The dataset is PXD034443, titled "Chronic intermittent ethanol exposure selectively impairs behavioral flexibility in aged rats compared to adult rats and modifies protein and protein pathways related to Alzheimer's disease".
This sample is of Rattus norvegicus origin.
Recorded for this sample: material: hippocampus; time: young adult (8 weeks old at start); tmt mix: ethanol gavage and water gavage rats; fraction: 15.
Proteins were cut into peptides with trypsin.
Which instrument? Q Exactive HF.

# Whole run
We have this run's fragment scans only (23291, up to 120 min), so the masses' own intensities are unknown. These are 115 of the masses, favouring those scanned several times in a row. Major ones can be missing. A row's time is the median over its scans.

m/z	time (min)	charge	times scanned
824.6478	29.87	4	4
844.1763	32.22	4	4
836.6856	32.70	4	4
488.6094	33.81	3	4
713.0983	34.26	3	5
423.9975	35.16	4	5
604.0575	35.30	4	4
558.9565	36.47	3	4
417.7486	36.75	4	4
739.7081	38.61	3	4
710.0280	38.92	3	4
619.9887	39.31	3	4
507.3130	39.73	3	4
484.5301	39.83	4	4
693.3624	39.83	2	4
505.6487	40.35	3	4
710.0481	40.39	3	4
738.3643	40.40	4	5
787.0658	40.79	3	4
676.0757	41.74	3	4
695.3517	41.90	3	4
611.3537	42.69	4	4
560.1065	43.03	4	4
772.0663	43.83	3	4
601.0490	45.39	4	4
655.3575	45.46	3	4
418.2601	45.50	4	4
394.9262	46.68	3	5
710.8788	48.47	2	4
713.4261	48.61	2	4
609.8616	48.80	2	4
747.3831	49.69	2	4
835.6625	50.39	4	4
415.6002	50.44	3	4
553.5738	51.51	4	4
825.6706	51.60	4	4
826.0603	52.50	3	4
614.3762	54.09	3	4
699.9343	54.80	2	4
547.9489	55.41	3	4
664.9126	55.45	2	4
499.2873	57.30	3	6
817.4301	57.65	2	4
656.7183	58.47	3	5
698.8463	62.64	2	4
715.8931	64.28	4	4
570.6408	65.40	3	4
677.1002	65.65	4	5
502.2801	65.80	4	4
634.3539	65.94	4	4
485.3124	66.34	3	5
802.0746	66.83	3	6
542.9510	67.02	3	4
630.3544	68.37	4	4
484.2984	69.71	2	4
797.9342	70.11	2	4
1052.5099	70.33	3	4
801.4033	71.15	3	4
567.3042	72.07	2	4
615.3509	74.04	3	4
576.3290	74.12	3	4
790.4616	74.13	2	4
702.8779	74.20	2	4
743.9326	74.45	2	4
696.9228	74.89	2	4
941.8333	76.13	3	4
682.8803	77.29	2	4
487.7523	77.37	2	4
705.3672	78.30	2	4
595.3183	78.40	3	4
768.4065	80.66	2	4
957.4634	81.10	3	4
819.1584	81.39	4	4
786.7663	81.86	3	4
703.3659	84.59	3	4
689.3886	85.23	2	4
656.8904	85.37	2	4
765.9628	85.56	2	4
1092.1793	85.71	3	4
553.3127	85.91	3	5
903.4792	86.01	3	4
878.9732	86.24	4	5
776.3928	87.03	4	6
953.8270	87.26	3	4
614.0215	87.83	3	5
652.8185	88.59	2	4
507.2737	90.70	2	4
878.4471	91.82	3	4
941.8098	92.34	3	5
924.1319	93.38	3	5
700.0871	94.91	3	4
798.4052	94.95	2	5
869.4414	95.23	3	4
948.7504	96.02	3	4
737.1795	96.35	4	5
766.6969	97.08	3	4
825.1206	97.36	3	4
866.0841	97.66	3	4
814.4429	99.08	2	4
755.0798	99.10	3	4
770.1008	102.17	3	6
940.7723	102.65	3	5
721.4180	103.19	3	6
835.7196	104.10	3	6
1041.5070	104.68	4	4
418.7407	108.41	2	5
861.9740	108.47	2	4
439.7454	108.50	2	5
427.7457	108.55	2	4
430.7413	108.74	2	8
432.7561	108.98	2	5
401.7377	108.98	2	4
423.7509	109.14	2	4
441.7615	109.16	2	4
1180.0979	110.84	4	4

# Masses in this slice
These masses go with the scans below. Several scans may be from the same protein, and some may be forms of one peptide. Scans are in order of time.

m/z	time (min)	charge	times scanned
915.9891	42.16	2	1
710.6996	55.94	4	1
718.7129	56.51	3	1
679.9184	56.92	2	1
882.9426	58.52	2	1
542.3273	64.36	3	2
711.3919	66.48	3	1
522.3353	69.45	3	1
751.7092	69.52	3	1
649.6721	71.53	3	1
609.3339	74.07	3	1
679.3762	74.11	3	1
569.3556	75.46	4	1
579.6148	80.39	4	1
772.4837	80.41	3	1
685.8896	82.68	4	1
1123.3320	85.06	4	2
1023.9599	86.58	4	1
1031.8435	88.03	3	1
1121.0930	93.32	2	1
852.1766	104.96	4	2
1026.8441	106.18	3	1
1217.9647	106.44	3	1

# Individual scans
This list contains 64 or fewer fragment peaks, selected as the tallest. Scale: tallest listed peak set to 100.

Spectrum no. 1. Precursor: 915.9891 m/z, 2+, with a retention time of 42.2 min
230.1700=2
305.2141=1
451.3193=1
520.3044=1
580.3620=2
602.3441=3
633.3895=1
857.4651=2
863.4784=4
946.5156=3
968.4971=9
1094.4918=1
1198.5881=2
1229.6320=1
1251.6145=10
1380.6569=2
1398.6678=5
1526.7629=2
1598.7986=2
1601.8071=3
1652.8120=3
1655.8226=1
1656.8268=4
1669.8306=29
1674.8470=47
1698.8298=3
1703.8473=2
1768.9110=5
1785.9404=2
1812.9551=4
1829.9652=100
Fragment matches:
1251.6145,b9
968.4971,y6
863.4784,b5
580.3620,y2
1380.6569,b10
1198.5881,y8
451.3193,y1
305.2141,tag ion
520.3044,b2
633.3895,b3
Peptide: [+304.2071]-SQITEPGPDEK[+304.2071], carrying a sodium ion in place of a proton (+21.982 Da) at an undetermined site
Estimated probability: 0.40
From: Protein IMPACT (Impact, Q5GFD9), if the peptide is right

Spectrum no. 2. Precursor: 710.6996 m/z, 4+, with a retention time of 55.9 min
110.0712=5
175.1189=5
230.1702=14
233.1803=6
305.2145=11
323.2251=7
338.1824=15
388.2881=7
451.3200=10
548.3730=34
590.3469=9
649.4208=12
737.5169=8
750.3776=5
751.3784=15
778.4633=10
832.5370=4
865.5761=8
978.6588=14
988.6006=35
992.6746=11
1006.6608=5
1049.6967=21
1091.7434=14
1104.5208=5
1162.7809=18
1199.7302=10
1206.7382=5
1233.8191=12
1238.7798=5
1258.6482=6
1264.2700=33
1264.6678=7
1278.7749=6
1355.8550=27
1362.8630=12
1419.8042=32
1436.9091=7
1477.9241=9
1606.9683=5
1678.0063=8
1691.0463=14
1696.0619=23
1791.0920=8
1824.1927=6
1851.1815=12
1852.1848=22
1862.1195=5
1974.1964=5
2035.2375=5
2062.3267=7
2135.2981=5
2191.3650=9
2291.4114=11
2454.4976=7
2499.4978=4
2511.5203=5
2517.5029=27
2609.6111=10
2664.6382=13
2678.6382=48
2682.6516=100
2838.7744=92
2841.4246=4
Fragment matches:
988.6006,y6
548.3730,y2
1852.1848,b9
1049.6967,b4
1162.7809,b5
978.6588,b3
649.4208,y3
1233.8191,b6
1362.8630,b7
305.2145,tag ion
778.4633,y4
451.3200,y1
2191.3650,b12
1477.9241,y8
737.5169,b1
865.5761,b2
1791.0920,y11
1678.0063,y10
2062.3267,b11
1824.1927,a9
1862.1195,y12
1606.9683,y9
Peptide: [+304.2071]-K[+304.2071]QLALAEGK[+304.2071]PIETPK[+304.2071]
Estimated probability: 0.99
From: Methionine--tRNA ligase, cytoplasmic (Mars1, D3Z941)

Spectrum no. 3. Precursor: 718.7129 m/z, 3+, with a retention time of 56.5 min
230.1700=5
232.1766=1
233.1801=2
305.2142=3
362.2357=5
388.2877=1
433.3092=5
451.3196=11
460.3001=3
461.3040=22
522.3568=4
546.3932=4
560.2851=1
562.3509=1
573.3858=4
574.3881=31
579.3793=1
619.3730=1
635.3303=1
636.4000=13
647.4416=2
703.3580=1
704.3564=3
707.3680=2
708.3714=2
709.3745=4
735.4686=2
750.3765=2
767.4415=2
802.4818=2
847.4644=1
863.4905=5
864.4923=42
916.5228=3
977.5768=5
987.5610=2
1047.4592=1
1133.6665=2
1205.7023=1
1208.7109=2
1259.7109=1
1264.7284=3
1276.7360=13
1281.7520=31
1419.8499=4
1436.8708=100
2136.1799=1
Fragment matches: nothing assigned
Peptide: no reliable match

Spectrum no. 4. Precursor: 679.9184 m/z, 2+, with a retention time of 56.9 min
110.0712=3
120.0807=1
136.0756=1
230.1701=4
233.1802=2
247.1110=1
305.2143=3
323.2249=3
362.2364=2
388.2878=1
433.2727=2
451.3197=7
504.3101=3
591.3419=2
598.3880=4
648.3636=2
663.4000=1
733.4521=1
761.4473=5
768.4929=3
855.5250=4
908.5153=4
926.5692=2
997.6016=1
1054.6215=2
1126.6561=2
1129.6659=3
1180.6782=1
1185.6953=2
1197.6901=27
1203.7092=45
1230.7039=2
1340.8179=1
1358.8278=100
Fragment matches:
1358.8278,precursor
451.3197,y1
761.4473,b6
908.5153,b7
598.3880,y2
855.5250,y5
504.3101,b3
305.2143,tag ion
768.4929,y4
648.3636,b5
433.2727,b2
926.5692,y6
591.3419,b4
362.2364,b1
997.6016,y7
733.4521,a6
120.0807,imm(F)
Peptide: [+304.2071]-GAASGLFK[+304.2071]
Estimated probability: 0.99
From: Zinc finger protein 22 (Znf22, Q9ERU2)

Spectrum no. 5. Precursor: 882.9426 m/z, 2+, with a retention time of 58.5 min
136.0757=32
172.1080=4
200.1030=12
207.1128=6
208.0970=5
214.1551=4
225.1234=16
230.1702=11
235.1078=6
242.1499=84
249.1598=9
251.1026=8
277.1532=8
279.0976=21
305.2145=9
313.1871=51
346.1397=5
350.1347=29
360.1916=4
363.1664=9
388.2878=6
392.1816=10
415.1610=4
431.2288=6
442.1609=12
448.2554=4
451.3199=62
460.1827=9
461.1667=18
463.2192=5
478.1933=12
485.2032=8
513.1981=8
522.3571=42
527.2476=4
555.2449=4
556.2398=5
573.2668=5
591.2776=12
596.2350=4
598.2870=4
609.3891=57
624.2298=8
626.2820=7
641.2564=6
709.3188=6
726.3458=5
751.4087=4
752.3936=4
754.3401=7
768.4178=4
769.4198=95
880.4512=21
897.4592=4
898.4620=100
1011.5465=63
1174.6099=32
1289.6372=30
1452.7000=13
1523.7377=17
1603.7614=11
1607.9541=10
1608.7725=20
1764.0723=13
Fragment matches:
898.4620,y5
769.4198,y4
242.1499,b2
1011.5465,y6
451.3199,y1
609.3891,y3
313.1871,b3
522.3571,y2
136.0757,imm(Y)
1174.6099,y7
1289.6372,y8
350.1347,internal AYD
880.4512,y5-H2O
279.0976,internal YD
1523.7377,y10
225.1234,b2-NH3
1452.7000,y9
200.1030,internal QA
591.2776,b5
478.1933,internal QAYD
442.1609,internal YDY
392.1816,internal DYL
305.2145,tag ion
363.1664,internal QAY
249.1598,internal YL-CO
277.1532,internal YL
513.1981,internal AYDY
251.1026,internal YD-CO
754.3401,b6
207.1128,internal AY-CO
235.1078,internal AY
573.2668,b5-H2O
726.3458,a6
172.1080,internal QA-CO
214.1551,a2
752.3936,y4-NH3
555.2449,internal YDYL
751.4087,y4-H2O
Peptide: IQAYDYLEC[+57.0215]SAK[+304.2071]
Estimated probability: 0.99
From: Rho-related GTP-binding protein RhoB (Rhob, P62747)

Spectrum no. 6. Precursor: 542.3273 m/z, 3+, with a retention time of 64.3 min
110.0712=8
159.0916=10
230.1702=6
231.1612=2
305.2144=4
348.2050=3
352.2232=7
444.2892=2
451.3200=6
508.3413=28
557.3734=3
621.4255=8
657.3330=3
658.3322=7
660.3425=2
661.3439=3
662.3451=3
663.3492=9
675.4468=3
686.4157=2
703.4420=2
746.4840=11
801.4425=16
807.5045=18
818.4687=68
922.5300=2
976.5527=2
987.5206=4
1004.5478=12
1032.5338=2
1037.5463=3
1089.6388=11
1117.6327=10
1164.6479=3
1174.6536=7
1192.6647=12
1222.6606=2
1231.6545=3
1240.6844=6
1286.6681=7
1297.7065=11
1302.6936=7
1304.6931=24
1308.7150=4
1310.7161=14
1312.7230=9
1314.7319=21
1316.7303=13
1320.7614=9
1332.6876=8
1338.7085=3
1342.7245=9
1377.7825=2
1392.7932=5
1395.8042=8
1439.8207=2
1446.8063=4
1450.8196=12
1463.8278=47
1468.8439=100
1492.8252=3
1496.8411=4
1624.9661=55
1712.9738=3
Fragment matches:
818.4687,b4
1624.9661,precursor
508.3413,y2
807.5045,y4
801.4425,b4-NH3
1004.5478,b5
1089.6388,a6
1117.6327,b6
159.0916,imm(W)
621.4255,y3
352.2232,b3++
1174.6536,b7
451.3200,y1
305.2144,tag ion
987.5206,b5-NH3
557.3734,b2-NH3
675.4468,a3
1164.6479,y7
686.4157,b3-NH3
922.5300,y5
976.5527,a5
231.1612,b1++
703.4420,b3
Peptide: [+304.2071]-RLEDWLGK[+304.2071]
Estimated probability: 0.99
From: Methionine--tRNA ligase, cytoplasmic (Mars1, D3Z941)

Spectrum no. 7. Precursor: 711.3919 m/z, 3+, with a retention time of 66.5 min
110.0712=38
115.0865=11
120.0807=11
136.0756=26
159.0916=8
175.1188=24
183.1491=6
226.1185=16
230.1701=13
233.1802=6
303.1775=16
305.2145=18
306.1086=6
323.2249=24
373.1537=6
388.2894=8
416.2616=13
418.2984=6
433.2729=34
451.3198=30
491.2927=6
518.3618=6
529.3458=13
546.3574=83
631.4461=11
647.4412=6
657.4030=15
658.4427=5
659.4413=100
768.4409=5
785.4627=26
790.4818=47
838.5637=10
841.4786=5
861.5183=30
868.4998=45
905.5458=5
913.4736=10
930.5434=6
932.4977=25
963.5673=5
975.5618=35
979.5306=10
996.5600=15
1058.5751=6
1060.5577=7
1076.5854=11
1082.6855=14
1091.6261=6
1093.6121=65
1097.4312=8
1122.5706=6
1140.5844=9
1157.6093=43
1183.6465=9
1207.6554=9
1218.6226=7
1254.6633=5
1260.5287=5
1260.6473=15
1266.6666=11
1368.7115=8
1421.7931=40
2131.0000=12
Fragment matches:
659.4413,b3
546.3574,b2
1093.6121,y9-CH4SO
790.4818,b4
868.4998,y7-CH4SO
1157.6093,y9
975.5618,b6
433.2729,b1
861.5183,b5
785.4627,y6
932.4977,y7
175.1188,y1
305.2145,tag ion
303.1775,y2
226.1185,internal PQ
996.5600,y8-CH4SO
657.4030,y5
416.2616,y3
529.3458,y4
631.4461,a3
1140.5844,y9-NH3
1183.6465,b8-NH3
1207.6554,y10-CH4SO
1060.5577,y8
518.3618,a2
373.1537,internal PQM[+15.9949]
768.4409,y6-NH3
Peptide: [+304.2071]-QLIMANPQM[+15.9949]QQLIQR
Estimated probability: 0.99
From: Ubiquilin 2 (Ubqln2, D4AA63)

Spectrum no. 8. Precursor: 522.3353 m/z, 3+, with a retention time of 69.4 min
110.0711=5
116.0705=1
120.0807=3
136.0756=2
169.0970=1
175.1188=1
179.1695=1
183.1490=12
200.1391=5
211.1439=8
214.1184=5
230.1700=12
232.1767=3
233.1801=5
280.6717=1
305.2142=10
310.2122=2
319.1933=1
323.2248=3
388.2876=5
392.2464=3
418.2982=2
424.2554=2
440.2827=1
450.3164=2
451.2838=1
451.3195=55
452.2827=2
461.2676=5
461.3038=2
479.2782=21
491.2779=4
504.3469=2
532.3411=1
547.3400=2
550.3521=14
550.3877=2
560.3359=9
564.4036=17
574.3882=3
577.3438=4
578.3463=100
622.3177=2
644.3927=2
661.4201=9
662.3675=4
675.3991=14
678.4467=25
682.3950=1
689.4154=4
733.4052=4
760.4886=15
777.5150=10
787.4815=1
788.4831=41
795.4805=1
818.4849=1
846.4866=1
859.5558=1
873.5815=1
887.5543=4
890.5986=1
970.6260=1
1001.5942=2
Fragment matches:
578.3463,b3
451.3195,y1
788.4831,b5
678.4467,y3
479.2782,b2
564.4036,y2
760.4886,y4-NH3
550.3521,a3
675.3991,b4
183.1490,internal PI-CO
305.2142,tag ion
777.5150,y4
560.3359,b3-H2O
661.4201,y3-NH3
211.1439,internal PI
461.2676,b2-H2O
214.1184,internal VN
887.5543,b6
392.2464,b1
424.2554,internal PIVN
1001.5942,b7
310.2122,internal VPI
451.2838,a2
859.5558,a6
890.5986,y5
970.6260,y6-NH3
Peptide: [+304.2071]-SSVPIVNLK[+304.2071]
Estimated probability: 0.99
From: Collagen alpha-1(XVIII) chain (Col18a1, A0A8I6GLR1)

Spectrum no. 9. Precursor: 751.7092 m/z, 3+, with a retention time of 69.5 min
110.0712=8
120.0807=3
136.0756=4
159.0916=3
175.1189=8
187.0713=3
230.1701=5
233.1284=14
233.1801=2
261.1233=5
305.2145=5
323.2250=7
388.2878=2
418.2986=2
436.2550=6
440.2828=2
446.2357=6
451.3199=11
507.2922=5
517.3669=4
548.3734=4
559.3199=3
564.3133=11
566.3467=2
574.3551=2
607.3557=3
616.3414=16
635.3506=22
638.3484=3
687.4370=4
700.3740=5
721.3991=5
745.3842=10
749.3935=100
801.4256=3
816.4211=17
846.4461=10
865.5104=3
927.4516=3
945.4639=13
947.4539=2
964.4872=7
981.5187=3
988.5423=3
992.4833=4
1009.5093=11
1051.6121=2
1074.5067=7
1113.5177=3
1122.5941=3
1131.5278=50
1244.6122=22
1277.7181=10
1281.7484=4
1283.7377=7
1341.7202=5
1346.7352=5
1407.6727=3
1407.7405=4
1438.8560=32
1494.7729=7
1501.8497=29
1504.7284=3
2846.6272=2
Fragment matches:
749.3935,b5
1131.5278,y11
1244.6122,y12
635.3506,b4
816.4211,y8
616.3414,y6
233.1284,internal PY-CO
945.4639,y9
564.3133,b3
1009.5093,b7
745.3842,y7
846.4461,b6
175.1189,y1
1074.5067,y10
446.2357,y4
436.2550,b1
507.2922,b2
261.1233,internal PY
721.3991,a5
305.2145,tag ion
992.4833,b7-NH3
136.0756,imm(Y)
1122.5941,b8
1407.6727,y13
1113.5177,y11-H2O
981.5187,a7
187.0713,internal GE
1504.7284,y14
607.3557,a4
927.4516,y9-H2O
559.3199,y5
Peptide: [+304.2071]-MAGANPYLGEEAEGLAAER
Estimated probability: 0.99
From: T-box brain transcription factor 1 (Tbr1, D4A6N8)

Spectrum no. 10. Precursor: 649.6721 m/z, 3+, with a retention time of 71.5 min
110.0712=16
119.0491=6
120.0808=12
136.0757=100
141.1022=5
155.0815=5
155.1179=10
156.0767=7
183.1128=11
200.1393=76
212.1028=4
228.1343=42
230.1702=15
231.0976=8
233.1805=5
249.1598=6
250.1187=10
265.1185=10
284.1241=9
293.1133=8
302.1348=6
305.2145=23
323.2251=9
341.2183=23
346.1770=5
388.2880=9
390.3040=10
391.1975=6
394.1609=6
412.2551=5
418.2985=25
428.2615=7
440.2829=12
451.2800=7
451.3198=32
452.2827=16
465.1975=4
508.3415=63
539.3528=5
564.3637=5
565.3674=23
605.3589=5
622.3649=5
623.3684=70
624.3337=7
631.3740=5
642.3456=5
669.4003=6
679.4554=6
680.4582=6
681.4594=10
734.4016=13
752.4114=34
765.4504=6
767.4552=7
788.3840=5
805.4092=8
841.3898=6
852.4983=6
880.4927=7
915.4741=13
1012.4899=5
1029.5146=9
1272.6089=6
Fragment matches:
136.0757,imm(Y)
200.1393,a2
623.3684,y3
508.3415,y2
228.1343,b2
752.4114,y4
451.3198,y1
341.2183,b3
305.2145,tag ion
915.4741,y5
734.4016,y4-H2O
265.1185,internal EY-CO
284.1241,internal ATE-H2O
1029.5146,y6
231.0976,internal TE
293.1133,internal EY
805.4092,b7
624.3337,b6-H2O
394.1609,internal TEY
391.1975,internal YLN
302.1348,internal ATE
605.3589,y3-H2O
642.3456,b6
412.2551,b4
788.3840,b7-NH3
1012.4899,y6-NH3
465.1975,internal ATEY
Peptide: NLIATEYLNYEDGK[+304.2071]
Estimated probability: 0.99
From: Methionine--tRNA ligase, cytoplasmic (Mars1, D3Z941)

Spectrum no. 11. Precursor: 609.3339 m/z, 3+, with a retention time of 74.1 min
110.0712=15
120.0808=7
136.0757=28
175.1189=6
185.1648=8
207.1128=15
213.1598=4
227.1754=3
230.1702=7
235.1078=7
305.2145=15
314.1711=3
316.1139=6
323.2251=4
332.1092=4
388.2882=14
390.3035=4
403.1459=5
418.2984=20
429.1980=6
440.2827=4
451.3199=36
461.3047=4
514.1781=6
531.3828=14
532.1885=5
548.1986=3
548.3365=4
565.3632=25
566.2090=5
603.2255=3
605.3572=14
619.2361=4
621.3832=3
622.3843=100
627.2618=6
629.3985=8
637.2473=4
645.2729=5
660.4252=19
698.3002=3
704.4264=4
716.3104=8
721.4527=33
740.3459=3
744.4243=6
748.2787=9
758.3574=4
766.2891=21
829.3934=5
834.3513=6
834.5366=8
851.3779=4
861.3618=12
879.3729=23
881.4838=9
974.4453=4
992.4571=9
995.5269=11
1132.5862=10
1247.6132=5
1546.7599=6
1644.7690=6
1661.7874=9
Fragment matches:
622.3843,y3
451.3199,y1
721.4527,y4
136.0757,imm(Y)
565.3632,y2
879.3729,b8
766.2891,b7
305.2145,tag ion
207.1128,a2
605.3572,y3-NH3
861.3618,b8-H2O
748.2787,b7-H2O
992.4571,b9
834.5366,y5
185.1648,internal LV-CO
235.1078,b2
744.4243,y11-NH3++
429.1980,internal DAEL
316.1139,internal EDA
403.1459,internal ASED
566.2090,b5
548.3365,y2-NH3
974.4453,b9-H2O
332.1092,internal SED
851.3779,a8
704.4264,y4-NH3
213.1598,internal LV
619.2361,b6-H2O
637.2473,b6
227.1754,internal LL
314.1711,internal AEL
548.1986,b5-H2O
Peptide: YASEDAELLLVGNK[+304.2071]
Estimated probability: 0.99
From: Ras-related protein Rab-12 (Rab12, P35284)

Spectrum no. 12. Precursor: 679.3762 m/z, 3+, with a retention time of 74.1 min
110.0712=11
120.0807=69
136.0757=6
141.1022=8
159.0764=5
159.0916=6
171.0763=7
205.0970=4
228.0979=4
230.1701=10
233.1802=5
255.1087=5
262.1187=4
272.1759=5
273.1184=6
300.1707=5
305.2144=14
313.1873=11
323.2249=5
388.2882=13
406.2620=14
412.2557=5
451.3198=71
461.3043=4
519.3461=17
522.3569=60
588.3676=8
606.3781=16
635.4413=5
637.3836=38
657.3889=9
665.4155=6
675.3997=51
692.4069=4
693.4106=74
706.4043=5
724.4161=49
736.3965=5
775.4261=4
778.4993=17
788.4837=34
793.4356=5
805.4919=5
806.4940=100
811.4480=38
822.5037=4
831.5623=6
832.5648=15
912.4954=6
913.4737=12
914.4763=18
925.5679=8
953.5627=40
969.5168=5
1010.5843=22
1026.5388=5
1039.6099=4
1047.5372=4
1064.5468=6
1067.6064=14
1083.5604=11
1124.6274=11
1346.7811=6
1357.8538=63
Fragment matches:
806.4940,b5
693.4106,b4
451.3198,y1
120.0807,imm(F)
522.3569,y2
675.3997,b4-H2O
724.4161,y4
953.5627,b6
811.4480,y5
637.3836,y3
788.4837,b5-H2O
1010.5843,b7
778.4993,a5
519.3461,b2
606.3781,b3
406.2620,b1
305.2144,tag ion
1067.6064,b8
1083.5604,y9
1124.6274,b9
925.5679,a6
588.3676,b3-H2O
273.1184,internal GGGT
665.4155,a4
912.4954,y6
793.4356,y5-H2O
159.0764,internal GT
1026.5388,y8
969.5168,y7
706.4043,y4-H2O
205.0970,internal FG
1039.6099,a8
262.1187,internal FGG
Peptide: [+304.2071]-TISSLFGGGTSSDAK[+304.2071]
Estimated probability: 0.99
From: Hypoxia up-regulated protein 1 (Hyou1, Q63617)

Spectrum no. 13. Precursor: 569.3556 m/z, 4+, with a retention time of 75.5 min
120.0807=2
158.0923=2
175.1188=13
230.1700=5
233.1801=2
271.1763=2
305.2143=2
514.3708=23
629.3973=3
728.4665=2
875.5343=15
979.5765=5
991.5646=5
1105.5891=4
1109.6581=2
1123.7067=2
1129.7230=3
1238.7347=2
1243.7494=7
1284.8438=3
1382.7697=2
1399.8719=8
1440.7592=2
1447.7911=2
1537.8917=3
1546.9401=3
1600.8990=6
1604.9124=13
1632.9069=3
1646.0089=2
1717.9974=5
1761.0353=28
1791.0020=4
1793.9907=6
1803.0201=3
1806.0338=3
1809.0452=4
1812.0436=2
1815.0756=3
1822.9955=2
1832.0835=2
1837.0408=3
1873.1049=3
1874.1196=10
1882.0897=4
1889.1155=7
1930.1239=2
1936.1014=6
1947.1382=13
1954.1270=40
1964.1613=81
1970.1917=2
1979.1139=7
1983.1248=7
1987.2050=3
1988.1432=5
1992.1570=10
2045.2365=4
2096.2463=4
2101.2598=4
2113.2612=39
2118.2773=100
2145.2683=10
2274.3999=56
Fragment matches:
2274.3999,precursor
1761.0353,b7
514.3708,y4
875.5343,y7
175.1188,y1
1874.1196,b8
1399.8719,b4
1105.5891,y9
1284.8438,b3
1987.2050,b9
629.3973,y5
1537.8917,y10
1546.9401,b5
1646.0089,b6
120.0807,imm(F)
1970.1917,b9-NH3
728.4665,y6
158.0923,y1-NH3
305.2143,tag ion
271.1763,y2-NH3
Peptide: [+304.2071]-K[+304.2071]K[+304.2071]DDFVDLLLR
Estimated probability: 0.99
From: Protein phosphatase 6, regulatory subunit 1 (Ppp6r1, A0ABK0LTU6)

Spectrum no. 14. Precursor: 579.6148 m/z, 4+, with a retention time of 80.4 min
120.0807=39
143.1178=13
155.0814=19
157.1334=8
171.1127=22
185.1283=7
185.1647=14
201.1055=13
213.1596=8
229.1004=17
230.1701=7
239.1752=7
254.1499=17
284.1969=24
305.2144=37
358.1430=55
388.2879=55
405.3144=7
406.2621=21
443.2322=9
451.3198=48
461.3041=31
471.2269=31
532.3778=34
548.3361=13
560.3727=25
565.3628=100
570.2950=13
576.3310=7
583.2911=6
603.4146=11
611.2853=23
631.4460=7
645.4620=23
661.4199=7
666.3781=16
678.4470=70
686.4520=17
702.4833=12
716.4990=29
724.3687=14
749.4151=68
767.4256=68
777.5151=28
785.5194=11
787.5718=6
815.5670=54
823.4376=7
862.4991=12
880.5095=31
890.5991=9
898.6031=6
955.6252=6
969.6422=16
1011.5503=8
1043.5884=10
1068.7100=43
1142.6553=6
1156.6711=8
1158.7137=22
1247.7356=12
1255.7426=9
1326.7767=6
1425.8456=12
Fragment matches:
565.3628,y2
678.4470,y3
358.1430,internal PME
815.5670,b5
451.3198,y1
1068.7100,b8
305.2144,tag ion
471.2269,internal PMEI
716.4990,internal AIVK[+304.2071]
777.5151,y4
284.1969,b3
645.4620,internal IVK[+304.2071]
611.2853,internal PGVPME
171.1127,b2
686.4520,internal VK[+304.2071]PG
254.1499,internal PGV
969.6422,b7
548.3361,y2-NH3
143.1178,a2
570.2950,internal PMEIV
1425.8456,b11
1247.7356,y8
890.5991,y5
661.4199,y3-NH3
787.5718,a5
Peptide: VAIVK[+304.2071]PGVPMEIVLNK[+304.2071]
Estimated probability: 0.99
From: Hypoxia up-regulated protein 1 (Hyou1, Q63617)

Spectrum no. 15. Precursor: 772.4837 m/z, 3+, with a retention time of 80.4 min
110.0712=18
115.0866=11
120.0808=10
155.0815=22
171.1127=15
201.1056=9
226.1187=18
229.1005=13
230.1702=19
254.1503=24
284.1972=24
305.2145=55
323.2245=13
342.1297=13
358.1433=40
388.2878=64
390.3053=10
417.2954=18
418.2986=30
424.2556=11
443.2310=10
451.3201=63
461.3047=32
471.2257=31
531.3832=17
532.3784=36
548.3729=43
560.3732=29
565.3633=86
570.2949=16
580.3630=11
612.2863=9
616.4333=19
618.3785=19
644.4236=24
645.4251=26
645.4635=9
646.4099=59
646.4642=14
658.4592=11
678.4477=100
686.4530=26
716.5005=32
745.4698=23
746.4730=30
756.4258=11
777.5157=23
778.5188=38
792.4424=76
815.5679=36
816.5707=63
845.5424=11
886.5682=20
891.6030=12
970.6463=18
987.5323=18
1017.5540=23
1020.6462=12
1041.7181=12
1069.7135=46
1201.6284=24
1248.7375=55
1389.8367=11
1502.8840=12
Same neutral mass as scan 14, in a different charge state and at about the same time. Recurring here: scan 14's b2, b3, b5, y1, y2, y3 and y4.
Fragment matches:
678.4477,y3
565.3633,y2
451.3201,y1
305.2145,tag ion
358.1433,internal PME
815.5679,b5
716.5005,internal AIVK[+304.2071]
471.2257,internal PMEI
686.4530,internal VK[+304.2071]PG
284.1972,b3
254.1503,internal PGV
777.5157,y4
570.2949,internal PMEIV
171.1127,b2
645.4635,internal IVK[+304.2071]
Peptide: VAIVK[+304.2071]PGVPMEIVLNK[+304.2071]
Estimated probability: 0.90
From: Hypoxia up-regulated protein 1 (Hyou1, Q63617)

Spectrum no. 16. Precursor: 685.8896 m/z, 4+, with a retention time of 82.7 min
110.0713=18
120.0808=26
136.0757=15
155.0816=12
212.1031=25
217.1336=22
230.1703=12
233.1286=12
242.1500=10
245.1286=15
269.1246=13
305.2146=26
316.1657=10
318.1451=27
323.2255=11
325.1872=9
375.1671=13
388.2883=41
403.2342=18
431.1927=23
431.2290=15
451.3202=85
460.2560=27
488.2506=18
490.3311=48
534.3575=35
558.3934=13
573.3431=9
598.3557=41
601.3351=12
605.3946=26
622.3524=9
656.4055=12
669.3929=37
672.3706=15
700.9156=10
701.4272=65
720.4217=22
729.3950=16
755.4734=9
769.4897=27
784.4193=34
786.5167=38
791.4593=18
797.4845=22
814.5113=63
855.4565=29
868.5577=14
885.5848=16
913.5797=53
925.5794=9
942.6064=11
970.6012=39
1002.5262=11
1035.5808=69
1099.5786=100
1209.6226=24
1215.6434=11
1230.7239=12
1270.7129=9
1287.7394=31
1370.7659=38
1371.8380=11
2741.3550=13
Fragment matches:
1099.5786,y7
451.3202,y1
1035.5808,y7-CH4SO
701.4272,b4
814.5113,b5
913.5797,b6
490.3311,b2
598.3557,y2
970.6012,b7
1370.7659,precursor++
786.5167,a5
669.3929,y3
534.3575,y2-CH4SO
784.4193,y4
1287.7394,b10
855.4565,y5
318.1451,internal GPY
605.3946,y3-CH4SO
120.0808,imm(F)
305.2146,tag ion
212.1031,internal PN
1209.6226,y8-H2O
431.1927,internal PFAD
217.1336,internal PF-CO
797.4845,b5-NH3
720.4217,y4-CH4SO
791.4593,y5-CH4SO
885.5848,a6
431.2290,internal PYGI
136.0757,imm(Y)
672.3706,internal PYGILQ
245.1286,internal PF
269.1246,internal GPN
375.1671,internal GPYG
155.0816,internal GP
1230.7239,b9
942.6064,a7
1002.5262,y6
700.9156,b11++
242.1500,internal LQ
316.1657,internal PFA
325.1872,internal PNI
1270.7129,b10-NH3
Peptide: K[+304.2071]GPNIVGPYGILQPFADAM[+15.9949]K[+304.2071]
Estimated probability: 0.99
From: NADH-ubiquinone oxidoreductase chain 1 (Mt-nd1, P03889)

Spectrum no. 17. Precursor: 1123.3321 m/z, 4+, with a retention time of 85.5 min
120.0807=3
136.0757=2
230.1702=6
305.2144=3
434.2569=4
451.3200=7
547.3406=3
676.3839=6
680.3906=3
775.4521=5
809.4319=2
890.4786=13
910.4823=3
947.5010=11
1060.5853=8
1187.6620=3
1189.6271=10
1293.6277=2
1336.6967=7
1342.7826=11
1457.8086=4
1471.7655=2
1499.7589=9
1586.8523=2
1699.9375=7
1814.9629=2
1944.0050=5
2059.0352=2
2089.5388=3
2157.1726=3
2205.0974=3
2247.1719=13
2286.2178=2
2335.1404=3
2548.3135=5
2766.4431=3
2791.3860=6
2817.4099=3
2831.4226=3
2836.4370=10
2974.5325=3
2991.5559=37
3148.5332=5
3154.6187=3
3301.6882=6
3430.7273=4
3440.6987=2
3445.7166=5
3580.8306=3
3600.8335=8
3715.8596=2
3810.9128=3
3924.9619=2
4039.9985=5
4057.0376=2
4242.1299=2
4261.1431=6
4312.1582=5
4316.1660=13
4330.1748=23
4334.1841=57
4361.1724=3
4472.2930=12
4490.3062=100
Fragment matches:
4490.3062,precursor
1342.7826,y6
451.3200,y1
1699.9375,y9
676.3839,b3
2791.3860,b18
775.4521,b4
4039.9985,b26
3148.5332,b21
1944.0050,y11
434.2569,b1
1457.8086,y7
2335.1404,y14
305.2144,tag ion
3580.8306,b22
120.0807,imm(F)
680.3906,y3
910.4823,y5
2974.5325,y17-H2O
3810.9128,b24
547.3406,b2
136.0757,imm(Y)
3715.8596,y23
1586.8523,y8
1814.9629,y10
3924.9619,b25
809.4319,y4
2059.0352,y12
Peptide: [+304.2071]-ELEVNGIEFYPQK[+304.2071]EFDEDLEDK[+304.2071]TENDK[+304.2071]
Estimated probability: 0.99
From: Neuronal-specific septin-3 (Septin3, Q9WU34)

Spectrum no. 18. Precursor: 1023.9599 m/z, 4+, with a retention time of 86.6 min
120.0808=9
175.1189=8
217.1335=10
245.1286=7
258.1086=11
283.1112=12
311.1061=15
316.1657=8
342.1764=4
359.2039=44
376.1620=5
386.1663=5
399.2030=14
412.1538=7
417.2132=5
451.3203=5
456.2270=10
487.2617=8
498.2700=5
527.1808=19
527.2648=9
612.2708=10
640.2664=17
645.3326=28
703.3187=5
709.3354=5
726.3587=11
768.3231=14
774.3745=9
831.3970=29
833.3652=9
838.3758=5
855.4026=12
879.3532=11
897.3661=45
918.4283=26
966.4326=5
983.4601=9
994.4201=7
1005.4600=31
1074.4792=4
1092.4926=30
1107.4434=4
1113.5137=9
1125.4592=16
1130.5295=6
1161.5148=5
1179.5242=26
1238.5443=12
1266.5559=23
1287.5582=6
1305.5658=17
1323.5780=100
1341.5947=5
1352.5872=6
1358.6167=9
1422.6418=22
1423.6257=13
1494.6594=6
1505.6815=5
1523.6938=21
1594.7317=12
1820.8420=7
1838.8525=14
Fragment matches:
1323.5780,y14
897.3661,b7
359.2039,y3
1005.4600,y10
1092.4926,y11
831.3970,y8
645.3326,y6
918.4283,y9
1179.5242,y12
1266.5559,y13
1422.6418,y15
1523.6938,y16
527.1808,b4
640.2664,b5
1305.5658,y14-H2O
1125.4592,b9
311.1061,b2
1838.8525,y19
768.3231,b6
1423.6257,b12
1594.7317,y17
283.1112,a2
1238.5443,b10
258.1086,internal QE
879.3532,b7-H2O
217.1335,internal PF-CO
456.2270,internal PMLN
612.2708,a5
527.2648,internal PMLNA
774.3745,y7
120.0808,imm(F)
833.3652,b7-CH4SO
487.2617,y4
316.1657,internal PFA
175.1189,y1
245.1286,internal PF
412.1538,b3
994.4201,b8
1820.8420,y19-H2O
1352.5872,b11
1494.6594,b13
703.3187,y15-NH3++
417.2132,internal PFAT
1505.6815,y16-H2O
376.1620,internal FGGN
1161.5148,y12-H2O
386.1663,internal QEQ
342.1764,y3-NH3
1074.4792,y11-H2O
1107.4434,b9-H2O
Peptide: M[+15.9949]YTDIQEPMLNAAQEQFGGNPFATVGSSSSSGEGTQPSR
Estimated probability: 0.99
From: Ubiquilin 2 (Ubqln2, D4AA63)

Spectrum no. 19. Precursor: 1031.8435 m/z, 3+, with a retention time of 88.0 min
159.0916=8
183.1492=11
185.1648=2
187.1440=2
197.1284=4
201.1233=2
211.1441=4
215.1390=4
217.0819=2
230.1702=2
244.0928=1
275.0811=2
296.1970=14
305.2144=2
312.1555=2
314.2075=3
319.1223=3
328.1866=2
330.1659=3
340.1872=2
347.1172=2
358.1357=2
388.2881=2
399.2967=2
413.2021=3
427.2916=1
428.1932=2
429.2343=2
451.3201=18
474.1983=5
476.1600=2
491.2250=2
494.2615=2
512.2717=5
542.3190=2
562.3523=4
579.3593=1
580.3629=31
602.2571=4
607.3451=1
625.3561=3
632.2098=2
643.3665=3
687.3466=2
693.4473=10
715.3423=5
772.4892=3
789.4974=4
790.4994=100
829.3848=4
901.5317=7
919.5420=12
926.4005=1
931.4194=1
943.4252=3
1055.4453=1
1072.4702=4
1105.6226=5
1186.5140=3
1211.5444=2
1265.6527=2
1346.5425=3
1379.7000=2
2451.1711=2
Fragment matches:
790.4994,y4
580.3629,y2
451.3201,y1
296.1970,b3-H2O
919.5420,y5
183.1492,internal PI-CO
693.4473,y3
159.0916,imm(W)
901.5317,y5-H2O
1105.6226,y6
474.1983,internal PGFGD
197.1284,b2-H2O
562.3523,y2-H2O
602.2571,internal PGFGDQ
211.1441,internal PI
215.1390,b2
643.3665,b6
314.2075,b3
330.1659,internal IDT
625.3561,b6-H2O
772.4892,y4-H2O
319.1223,internal C[+57.0215]W-CO
275.0811,internal NC[+57.0215]
542.3190,b5
2451.1711,y18
429.2343,internal TVID
476.1600,internal C[+57.0215]WE
305.2144,tag ion
1265.6527,y7
312.1555,internal IDT-H2O
217.0819,internal DT
347.1172,internal C[+57.0215]W
328.1866,internal VID
358.1357,internal NNE
1379.7000,y8
340.1872,internal EPI
399.2967,a4
201.1233,internal TV
187.1440,a2
427.2916,b4
244.0928,internal DQ
Peptide: LTVIDTPGFGDQINNENC[+57.0215]WEPIEK[+304.2071]
Estimated probability: 0.99
From: Neuronal-specific septin-3 (Septin3, Q9WU34)

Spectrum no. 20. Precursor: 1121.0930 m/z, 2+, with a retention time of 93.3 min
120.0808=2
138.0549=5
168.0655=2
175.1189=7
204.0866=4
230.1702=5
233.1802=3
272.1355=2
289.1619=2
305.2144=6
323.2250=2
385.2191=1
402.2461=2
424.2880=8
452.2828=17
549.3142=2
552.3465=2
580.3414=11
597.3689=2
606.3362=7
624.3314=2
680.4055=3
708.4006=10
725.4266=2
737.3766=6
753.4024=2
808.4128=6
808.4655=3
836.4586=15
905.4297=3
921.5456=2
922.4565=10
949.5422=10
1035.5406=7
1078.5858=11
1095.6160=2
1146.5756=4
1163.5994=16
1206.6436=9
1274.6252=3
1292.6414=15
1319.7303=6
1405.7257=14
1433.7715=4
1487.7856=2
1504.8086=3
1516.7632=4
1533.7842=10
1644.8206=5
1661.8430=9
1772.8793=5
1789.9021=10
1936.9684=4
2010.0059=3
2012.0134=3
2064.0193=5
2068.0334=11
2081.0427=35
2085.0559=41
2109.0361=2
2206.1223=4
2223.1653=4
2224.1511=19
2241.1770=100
Fragment matches:
2241.1770,precursor
452.2828,b1
1163.5994,y10
836.4586,b4
1292.6414,y11
1405.7257,y12
580.3414,b2
1078.5858,b6
949.5422,b5
922.4565,y8
1789.9021,y15
708.4006,b3
1533.7842,y13
1661.8430,y14
1206.6436,b7
424.2880,a1
1035.5406,y9
606.3362,y5
175.1189,y1
808.4128,y7
305.2144,tag ion
1319.7303,b8
737.3766,y6
1772.8793,y15-NH3
1644.8206,y14-NH3
1516.7632,y13-NH3
1433.7715,b9
1146.5756,y10-NH3
808.4655,a4
680.4055,a3
1504.8086,b10
905.4297,y8-NH3
1274.6252,y11-H2O
272.1355,y2-NH3
552.3465,a2
402.2461,y3
549.3142,y4
289.1619,y2
1487.7856,b10-NH3
921.5456,a5
120.0808,imm(F)
385.2191,y3-NH3
Peptide: [+304.2071]-FQQQLEQLNAMGFLNR
Estimated probability: 0.99
From: Ubiquilin 2 (Ubqln2, D4AA63)

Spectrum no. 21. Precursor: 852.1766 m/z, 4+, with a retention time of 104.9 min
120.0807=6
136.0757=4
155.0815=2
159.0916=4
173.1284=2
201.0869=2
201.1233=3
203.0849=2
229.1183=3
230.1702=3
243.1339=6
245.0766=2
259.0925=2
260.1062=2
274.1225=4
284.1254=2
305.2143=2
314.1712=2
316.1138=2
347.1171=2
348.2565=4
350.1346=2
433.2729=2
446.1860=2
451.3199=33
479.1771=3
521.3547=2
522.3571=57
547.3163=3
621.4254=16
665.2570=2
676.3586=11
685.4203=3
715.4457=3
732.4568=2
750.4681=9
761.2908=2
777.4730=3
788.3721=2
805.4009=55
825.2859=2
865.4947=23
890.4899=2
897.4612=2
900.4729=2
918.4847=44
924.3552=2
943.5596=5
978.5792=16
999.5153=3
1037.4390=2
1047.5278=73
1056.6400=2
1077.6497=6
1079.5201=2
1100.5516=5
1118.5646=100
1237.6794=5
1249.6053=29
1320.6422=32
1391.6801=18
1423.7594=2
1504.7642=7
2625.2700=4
Fragment matches:
1118.5646,b7
1047.5278,b6
522.3571,y2
805.4009,b4
918.4847,b5
451.3199,y1
1320.6422,b9
1249.6053,b8
865.4947,y5
1391.6801,b10
621.4254,y3
978.5792,y6
676.3586,b3
750.4681,y4
1504.7642,b11
1077.6497,y7
243.1339,internal EI
1237.6794,y8
1100.5516,b7-H2O
136.0757,imm(Y)
159.0916,imm(W)
274.1225,internal AMA
479.1771,internal YGEE
547.3163,b2
229.1183,internal ID
201.1233,internal ID-CO
245.0766,internal DE
316.1138,internal GEE
347.1171,internal WC[+57.0215]
788.3721,b4-NH3
314.1712,internal IEA
890.4899,a5
900.4729,b5-H2O
203.0849,internal AM
433.2729,b1
260.1062,internal C[+57.0215]V
201.0869,internal EA
305.2143,tag ion
350.1346,internal YGE
1423.7594,y9
259.0925,internal EE
732.4568,y4-H2O
446.1860,internal WC[+57.0215]V
Peptide: [+304.2071]-QNEEIEAMAAIYGEEWC[+57.0215]VIDEVAK[+304.2071]
Estimated probability: 0.99
From: Protein IMPACT (Impact, Q5GFD9)

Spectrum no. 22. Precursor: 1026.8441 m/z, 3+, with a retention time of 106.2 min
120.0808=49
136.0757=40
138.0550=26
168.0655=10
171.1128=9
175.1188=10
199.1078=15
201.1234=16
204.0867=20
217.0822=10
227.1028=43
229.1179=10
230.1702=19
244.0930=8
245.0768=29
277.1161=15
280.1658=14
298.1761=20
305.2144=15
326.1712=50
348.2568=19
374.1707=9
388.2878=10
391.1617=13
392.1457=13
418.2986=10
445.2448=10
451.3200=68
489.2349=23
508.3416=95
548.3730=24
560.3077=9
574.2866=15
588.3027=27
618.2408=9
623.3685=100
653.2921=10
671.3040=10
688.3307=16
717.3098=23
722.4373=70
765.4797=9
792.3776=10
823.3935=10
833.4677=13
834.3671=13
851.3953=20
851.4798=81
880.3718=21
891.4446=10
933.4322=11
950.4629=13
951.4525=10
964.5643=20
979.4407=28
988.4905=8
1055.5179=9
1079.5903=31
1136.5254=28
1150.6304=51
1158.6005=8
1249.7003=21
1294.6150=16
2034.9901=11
Fragment matches:
623.3685,y3
508.3416,y2
851.4798,y5
722.4373,y4
451.3200,y1
1150.6304,y8
326.1712,internal PEV
120.0808,imm(F)
227.1028,internal PE
136.0757,imm(Y)
1079.5903,y7
245.0768,b2
979.4407,b8
588.3027,internal PEVYV
717.3098,b6
489.2349,internal PEVY
1249.7003,y9
880.3718,b7
298.1761,internal VPT
964.5643,y6
201.1234,internal TV
688.3307,internal PTVFEN
277.1161,internal EF
574.2866,internal PTVFE
305.2144,tag ion
199.1078,internal PT
280.1658,internal VPT-H2O
391.1617,internal FEN
833.4677,y5-H2O
392.1457,b3
217.0822,a2
445.2448,internal PTVF
229.1179,internal EV
951.4525,a8
374.1707,internal EFP
618.2408,b5
171.1128,internal VA
244.0930,internal EN
Peptide: DEFPEVYVPTVFENYVADIEVDGK[+304.2071]
Estimated probability: 0.99
From: Rho-related GTP-binding protein RhoB (Rhob, P62747)

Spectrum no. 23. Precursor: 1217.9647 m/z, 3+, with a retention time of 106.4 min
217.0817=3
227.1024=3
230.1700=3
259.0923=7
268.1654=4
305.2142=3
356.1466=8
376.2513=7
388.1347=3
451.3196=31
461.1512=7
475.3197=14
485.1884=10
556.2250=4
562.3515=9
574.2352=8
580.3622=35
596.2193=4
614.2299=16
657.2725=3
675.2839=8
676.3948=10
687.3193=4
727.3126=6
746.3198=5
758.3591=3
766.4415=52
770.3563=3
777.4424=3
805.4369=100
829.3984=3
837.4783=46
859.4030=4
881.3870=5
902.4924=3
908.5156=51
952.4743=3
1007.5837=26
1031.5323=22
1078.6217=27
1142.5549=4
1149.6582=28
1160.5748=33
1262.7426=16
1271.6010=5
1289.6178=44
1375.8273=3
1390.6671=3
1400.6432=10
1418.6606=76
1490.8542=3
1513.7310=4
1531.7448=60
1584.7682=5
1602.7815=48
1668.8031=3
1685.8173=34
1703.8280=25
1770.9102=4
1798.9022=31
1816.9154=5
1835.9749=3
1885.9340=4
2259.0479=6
Fragment matches:
805.4369,b5
1418.6606,b10
1531.7448,b11
766.4415,y3
908.5156,y5
1602.7815,b12
837.4783,y4
1289.6178,b9
580.3622,y2
1685.8173,b13-H2O
1160.5748,b8
451.3196,y1
1798.9022,b14-H2O
1149.6582,y8
1078.6217,y7
1007.5837,y6
1703.8280,b13
1031.5323,b7
1262.7426,y9
614.2299,internal PEEEE
475.3197,b2
676.3948,b4
1400.6432,b10-H2O
485.1884,internal EPEE
562.3515,b3
356.1466,internal EPE
461.1512,internal SEED
376.2513,b1
259.0923,internal EE
727.3126,internal PEEEEL
2259.0479,b18-H2O
1271.6010,b9-H2O
1584.7682,b12-H2O
1816.9154,b14
1885.9340,b15-H2O
1142.5549,b8-H2O
1513.7310,b11-H2O
305.2142,tag ion
777.4424,a5
1390.6671,a10
1490.8542,y11
217.0817,internal SE
388.1347,internal EEE
1835.9749,y14
227.1024,internal EP
902.4924,b6
1375.8273,y10
Peptide: [+304.2071]-AVSNEPEEEELATLSEEDIIAAVAAWEK[+304.2071]
Estimated probability: 0.99
From: Methionine--tRNA ligase, cytoplasmic (Mars1, D3Z941)

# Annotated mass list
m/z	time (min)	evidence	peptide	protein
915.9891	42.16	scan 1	[+304.2071]-SQITEPGPDEK[+304.2071] + a sodium ion in place of a proton (+21.982 Da) (site open) (only a guess)	Impact, if the peptide is right
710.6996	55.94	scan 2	[+304.2071]-K[+304.2071]QLALAEGK[+304.2071]PIETPK[+304.2071]	Mars1
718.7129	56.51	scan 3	unassigned	-
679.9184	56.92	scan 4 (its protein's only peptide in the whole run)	[+304.2071]-GAASGLFK[+304.2071]	Znf22 (rests on one peptide)
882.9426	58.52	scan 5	IQAYDYLEC[+57.0215]SAK[+304.2071]	Rhob
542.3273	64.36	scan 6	[+304.2071]-RLEDWLGK[+304.2071]	Mars1
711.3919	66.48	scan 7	[+304.2071]-QLIMANPQM[+15.9949]QQLIQR	Ubqln2
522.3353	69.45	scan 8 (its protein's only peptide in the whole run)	[+304.2071]-SSVPIVNLK[+304.2071]	Col18a1 (rests on one peptide)
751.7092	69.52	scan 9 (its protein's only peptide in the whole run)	[+304.2071]-MAGANPYLGEEAEGLAAER	Tbr1 (rests on one peptide)
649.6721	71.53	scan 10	NLIATEYLNYEDGK[+304.2071]	Mars1
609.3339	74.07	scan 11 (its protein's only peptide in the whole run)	YASEDAELLLVGNK[+304.2071]	Rab12 (rests on one peptide)
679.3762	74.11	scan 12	[+304.2071]-TISSLFGGGTSSDAK[+304.2071]	Hyou1
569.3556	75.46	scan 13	[+304.2071]-K[+304.2071]K[+304.2071]DDFVDLLLR	Ppp6r1
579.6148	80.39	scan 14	VAIVK[+304.2071]PGVPMEIVLNK[+304.2071]	Hyou1
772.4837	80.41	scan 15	VAIVK[+304.2071]PGVPMEIVLNK[+304.2071]	Hyou1
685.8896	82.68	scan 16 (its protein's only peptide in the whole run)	K[+304.2071]GPNIVGPYGILQPFADAM[+15.9949]K[+304.2071]	Mt-nd1 (rests on one peptide)
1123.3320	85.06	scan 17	[+304.2071]-ELEVNGIEFYPQK[+304.2071]EFDEDLEDK[+304.2071]TENDK[+304.2071]	Septin3
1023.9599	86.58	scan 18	M[+15.9949]YTDIQEPMLNAAQEQFGGNPFATVGSSSSSGEGTQPSR	Ubqln2
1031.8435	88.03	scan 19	LTVIDTPGFGDQINNENC[+57.0215]WEPIEK[+304.2071]	Septin3
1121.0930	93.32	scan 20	[+304.2071]-FQQQLEQLNAMGFLNR	Ubqln2
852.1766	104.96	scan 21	[+304.2071]-QNEEIEAMAAIYGEEWC[+57.0215]VIDEVAK[+304.2071]	Impact
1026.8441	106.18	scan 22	DEFPEVYVPTVFENYVADIEVDGK[+304.2071]	Rhob
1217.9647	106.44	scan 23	[+304.2071]-AVSNEPEEEELATLSEEDIIAAVAAWEK[+304.2071]	Mars1

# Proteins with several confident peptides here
- Scans 2, 6, 10 and 23: 4 peptides of Methionine--tRNA ligase, cytoplasmic (Mars1, D3Z941). These scans cover residues 217-244, 462-469, 582-595 and 883-897 of its 979 residues.
- Scans 5 and 22: 2 peptides of Rho-related GTP-binding protein RhoB (Rhob, P62747). These scans cover residues 28-51 and 151-162 of its 196 residues.
- Scans 7, 18 and 20: 3 peptides of Ubiquilin 2 (Ubqln2, D4AA63). These scans cover residues 215-229, 283-321 and 596-611 of its 638 residues.
- Scans 12, 14 and 15: 2 peptides of Hypoxia up-regulated protein 1 (Hyou1, Q63617). These scans cover residues 47-62 and 580-594 of its 999 residues.
- Scans 17 and 19: 2 peptides of Neuronal-specific septin-3 (Septin3, Q9WU34). These scans cover residues 121-144 and 227-253 of its 358 residues.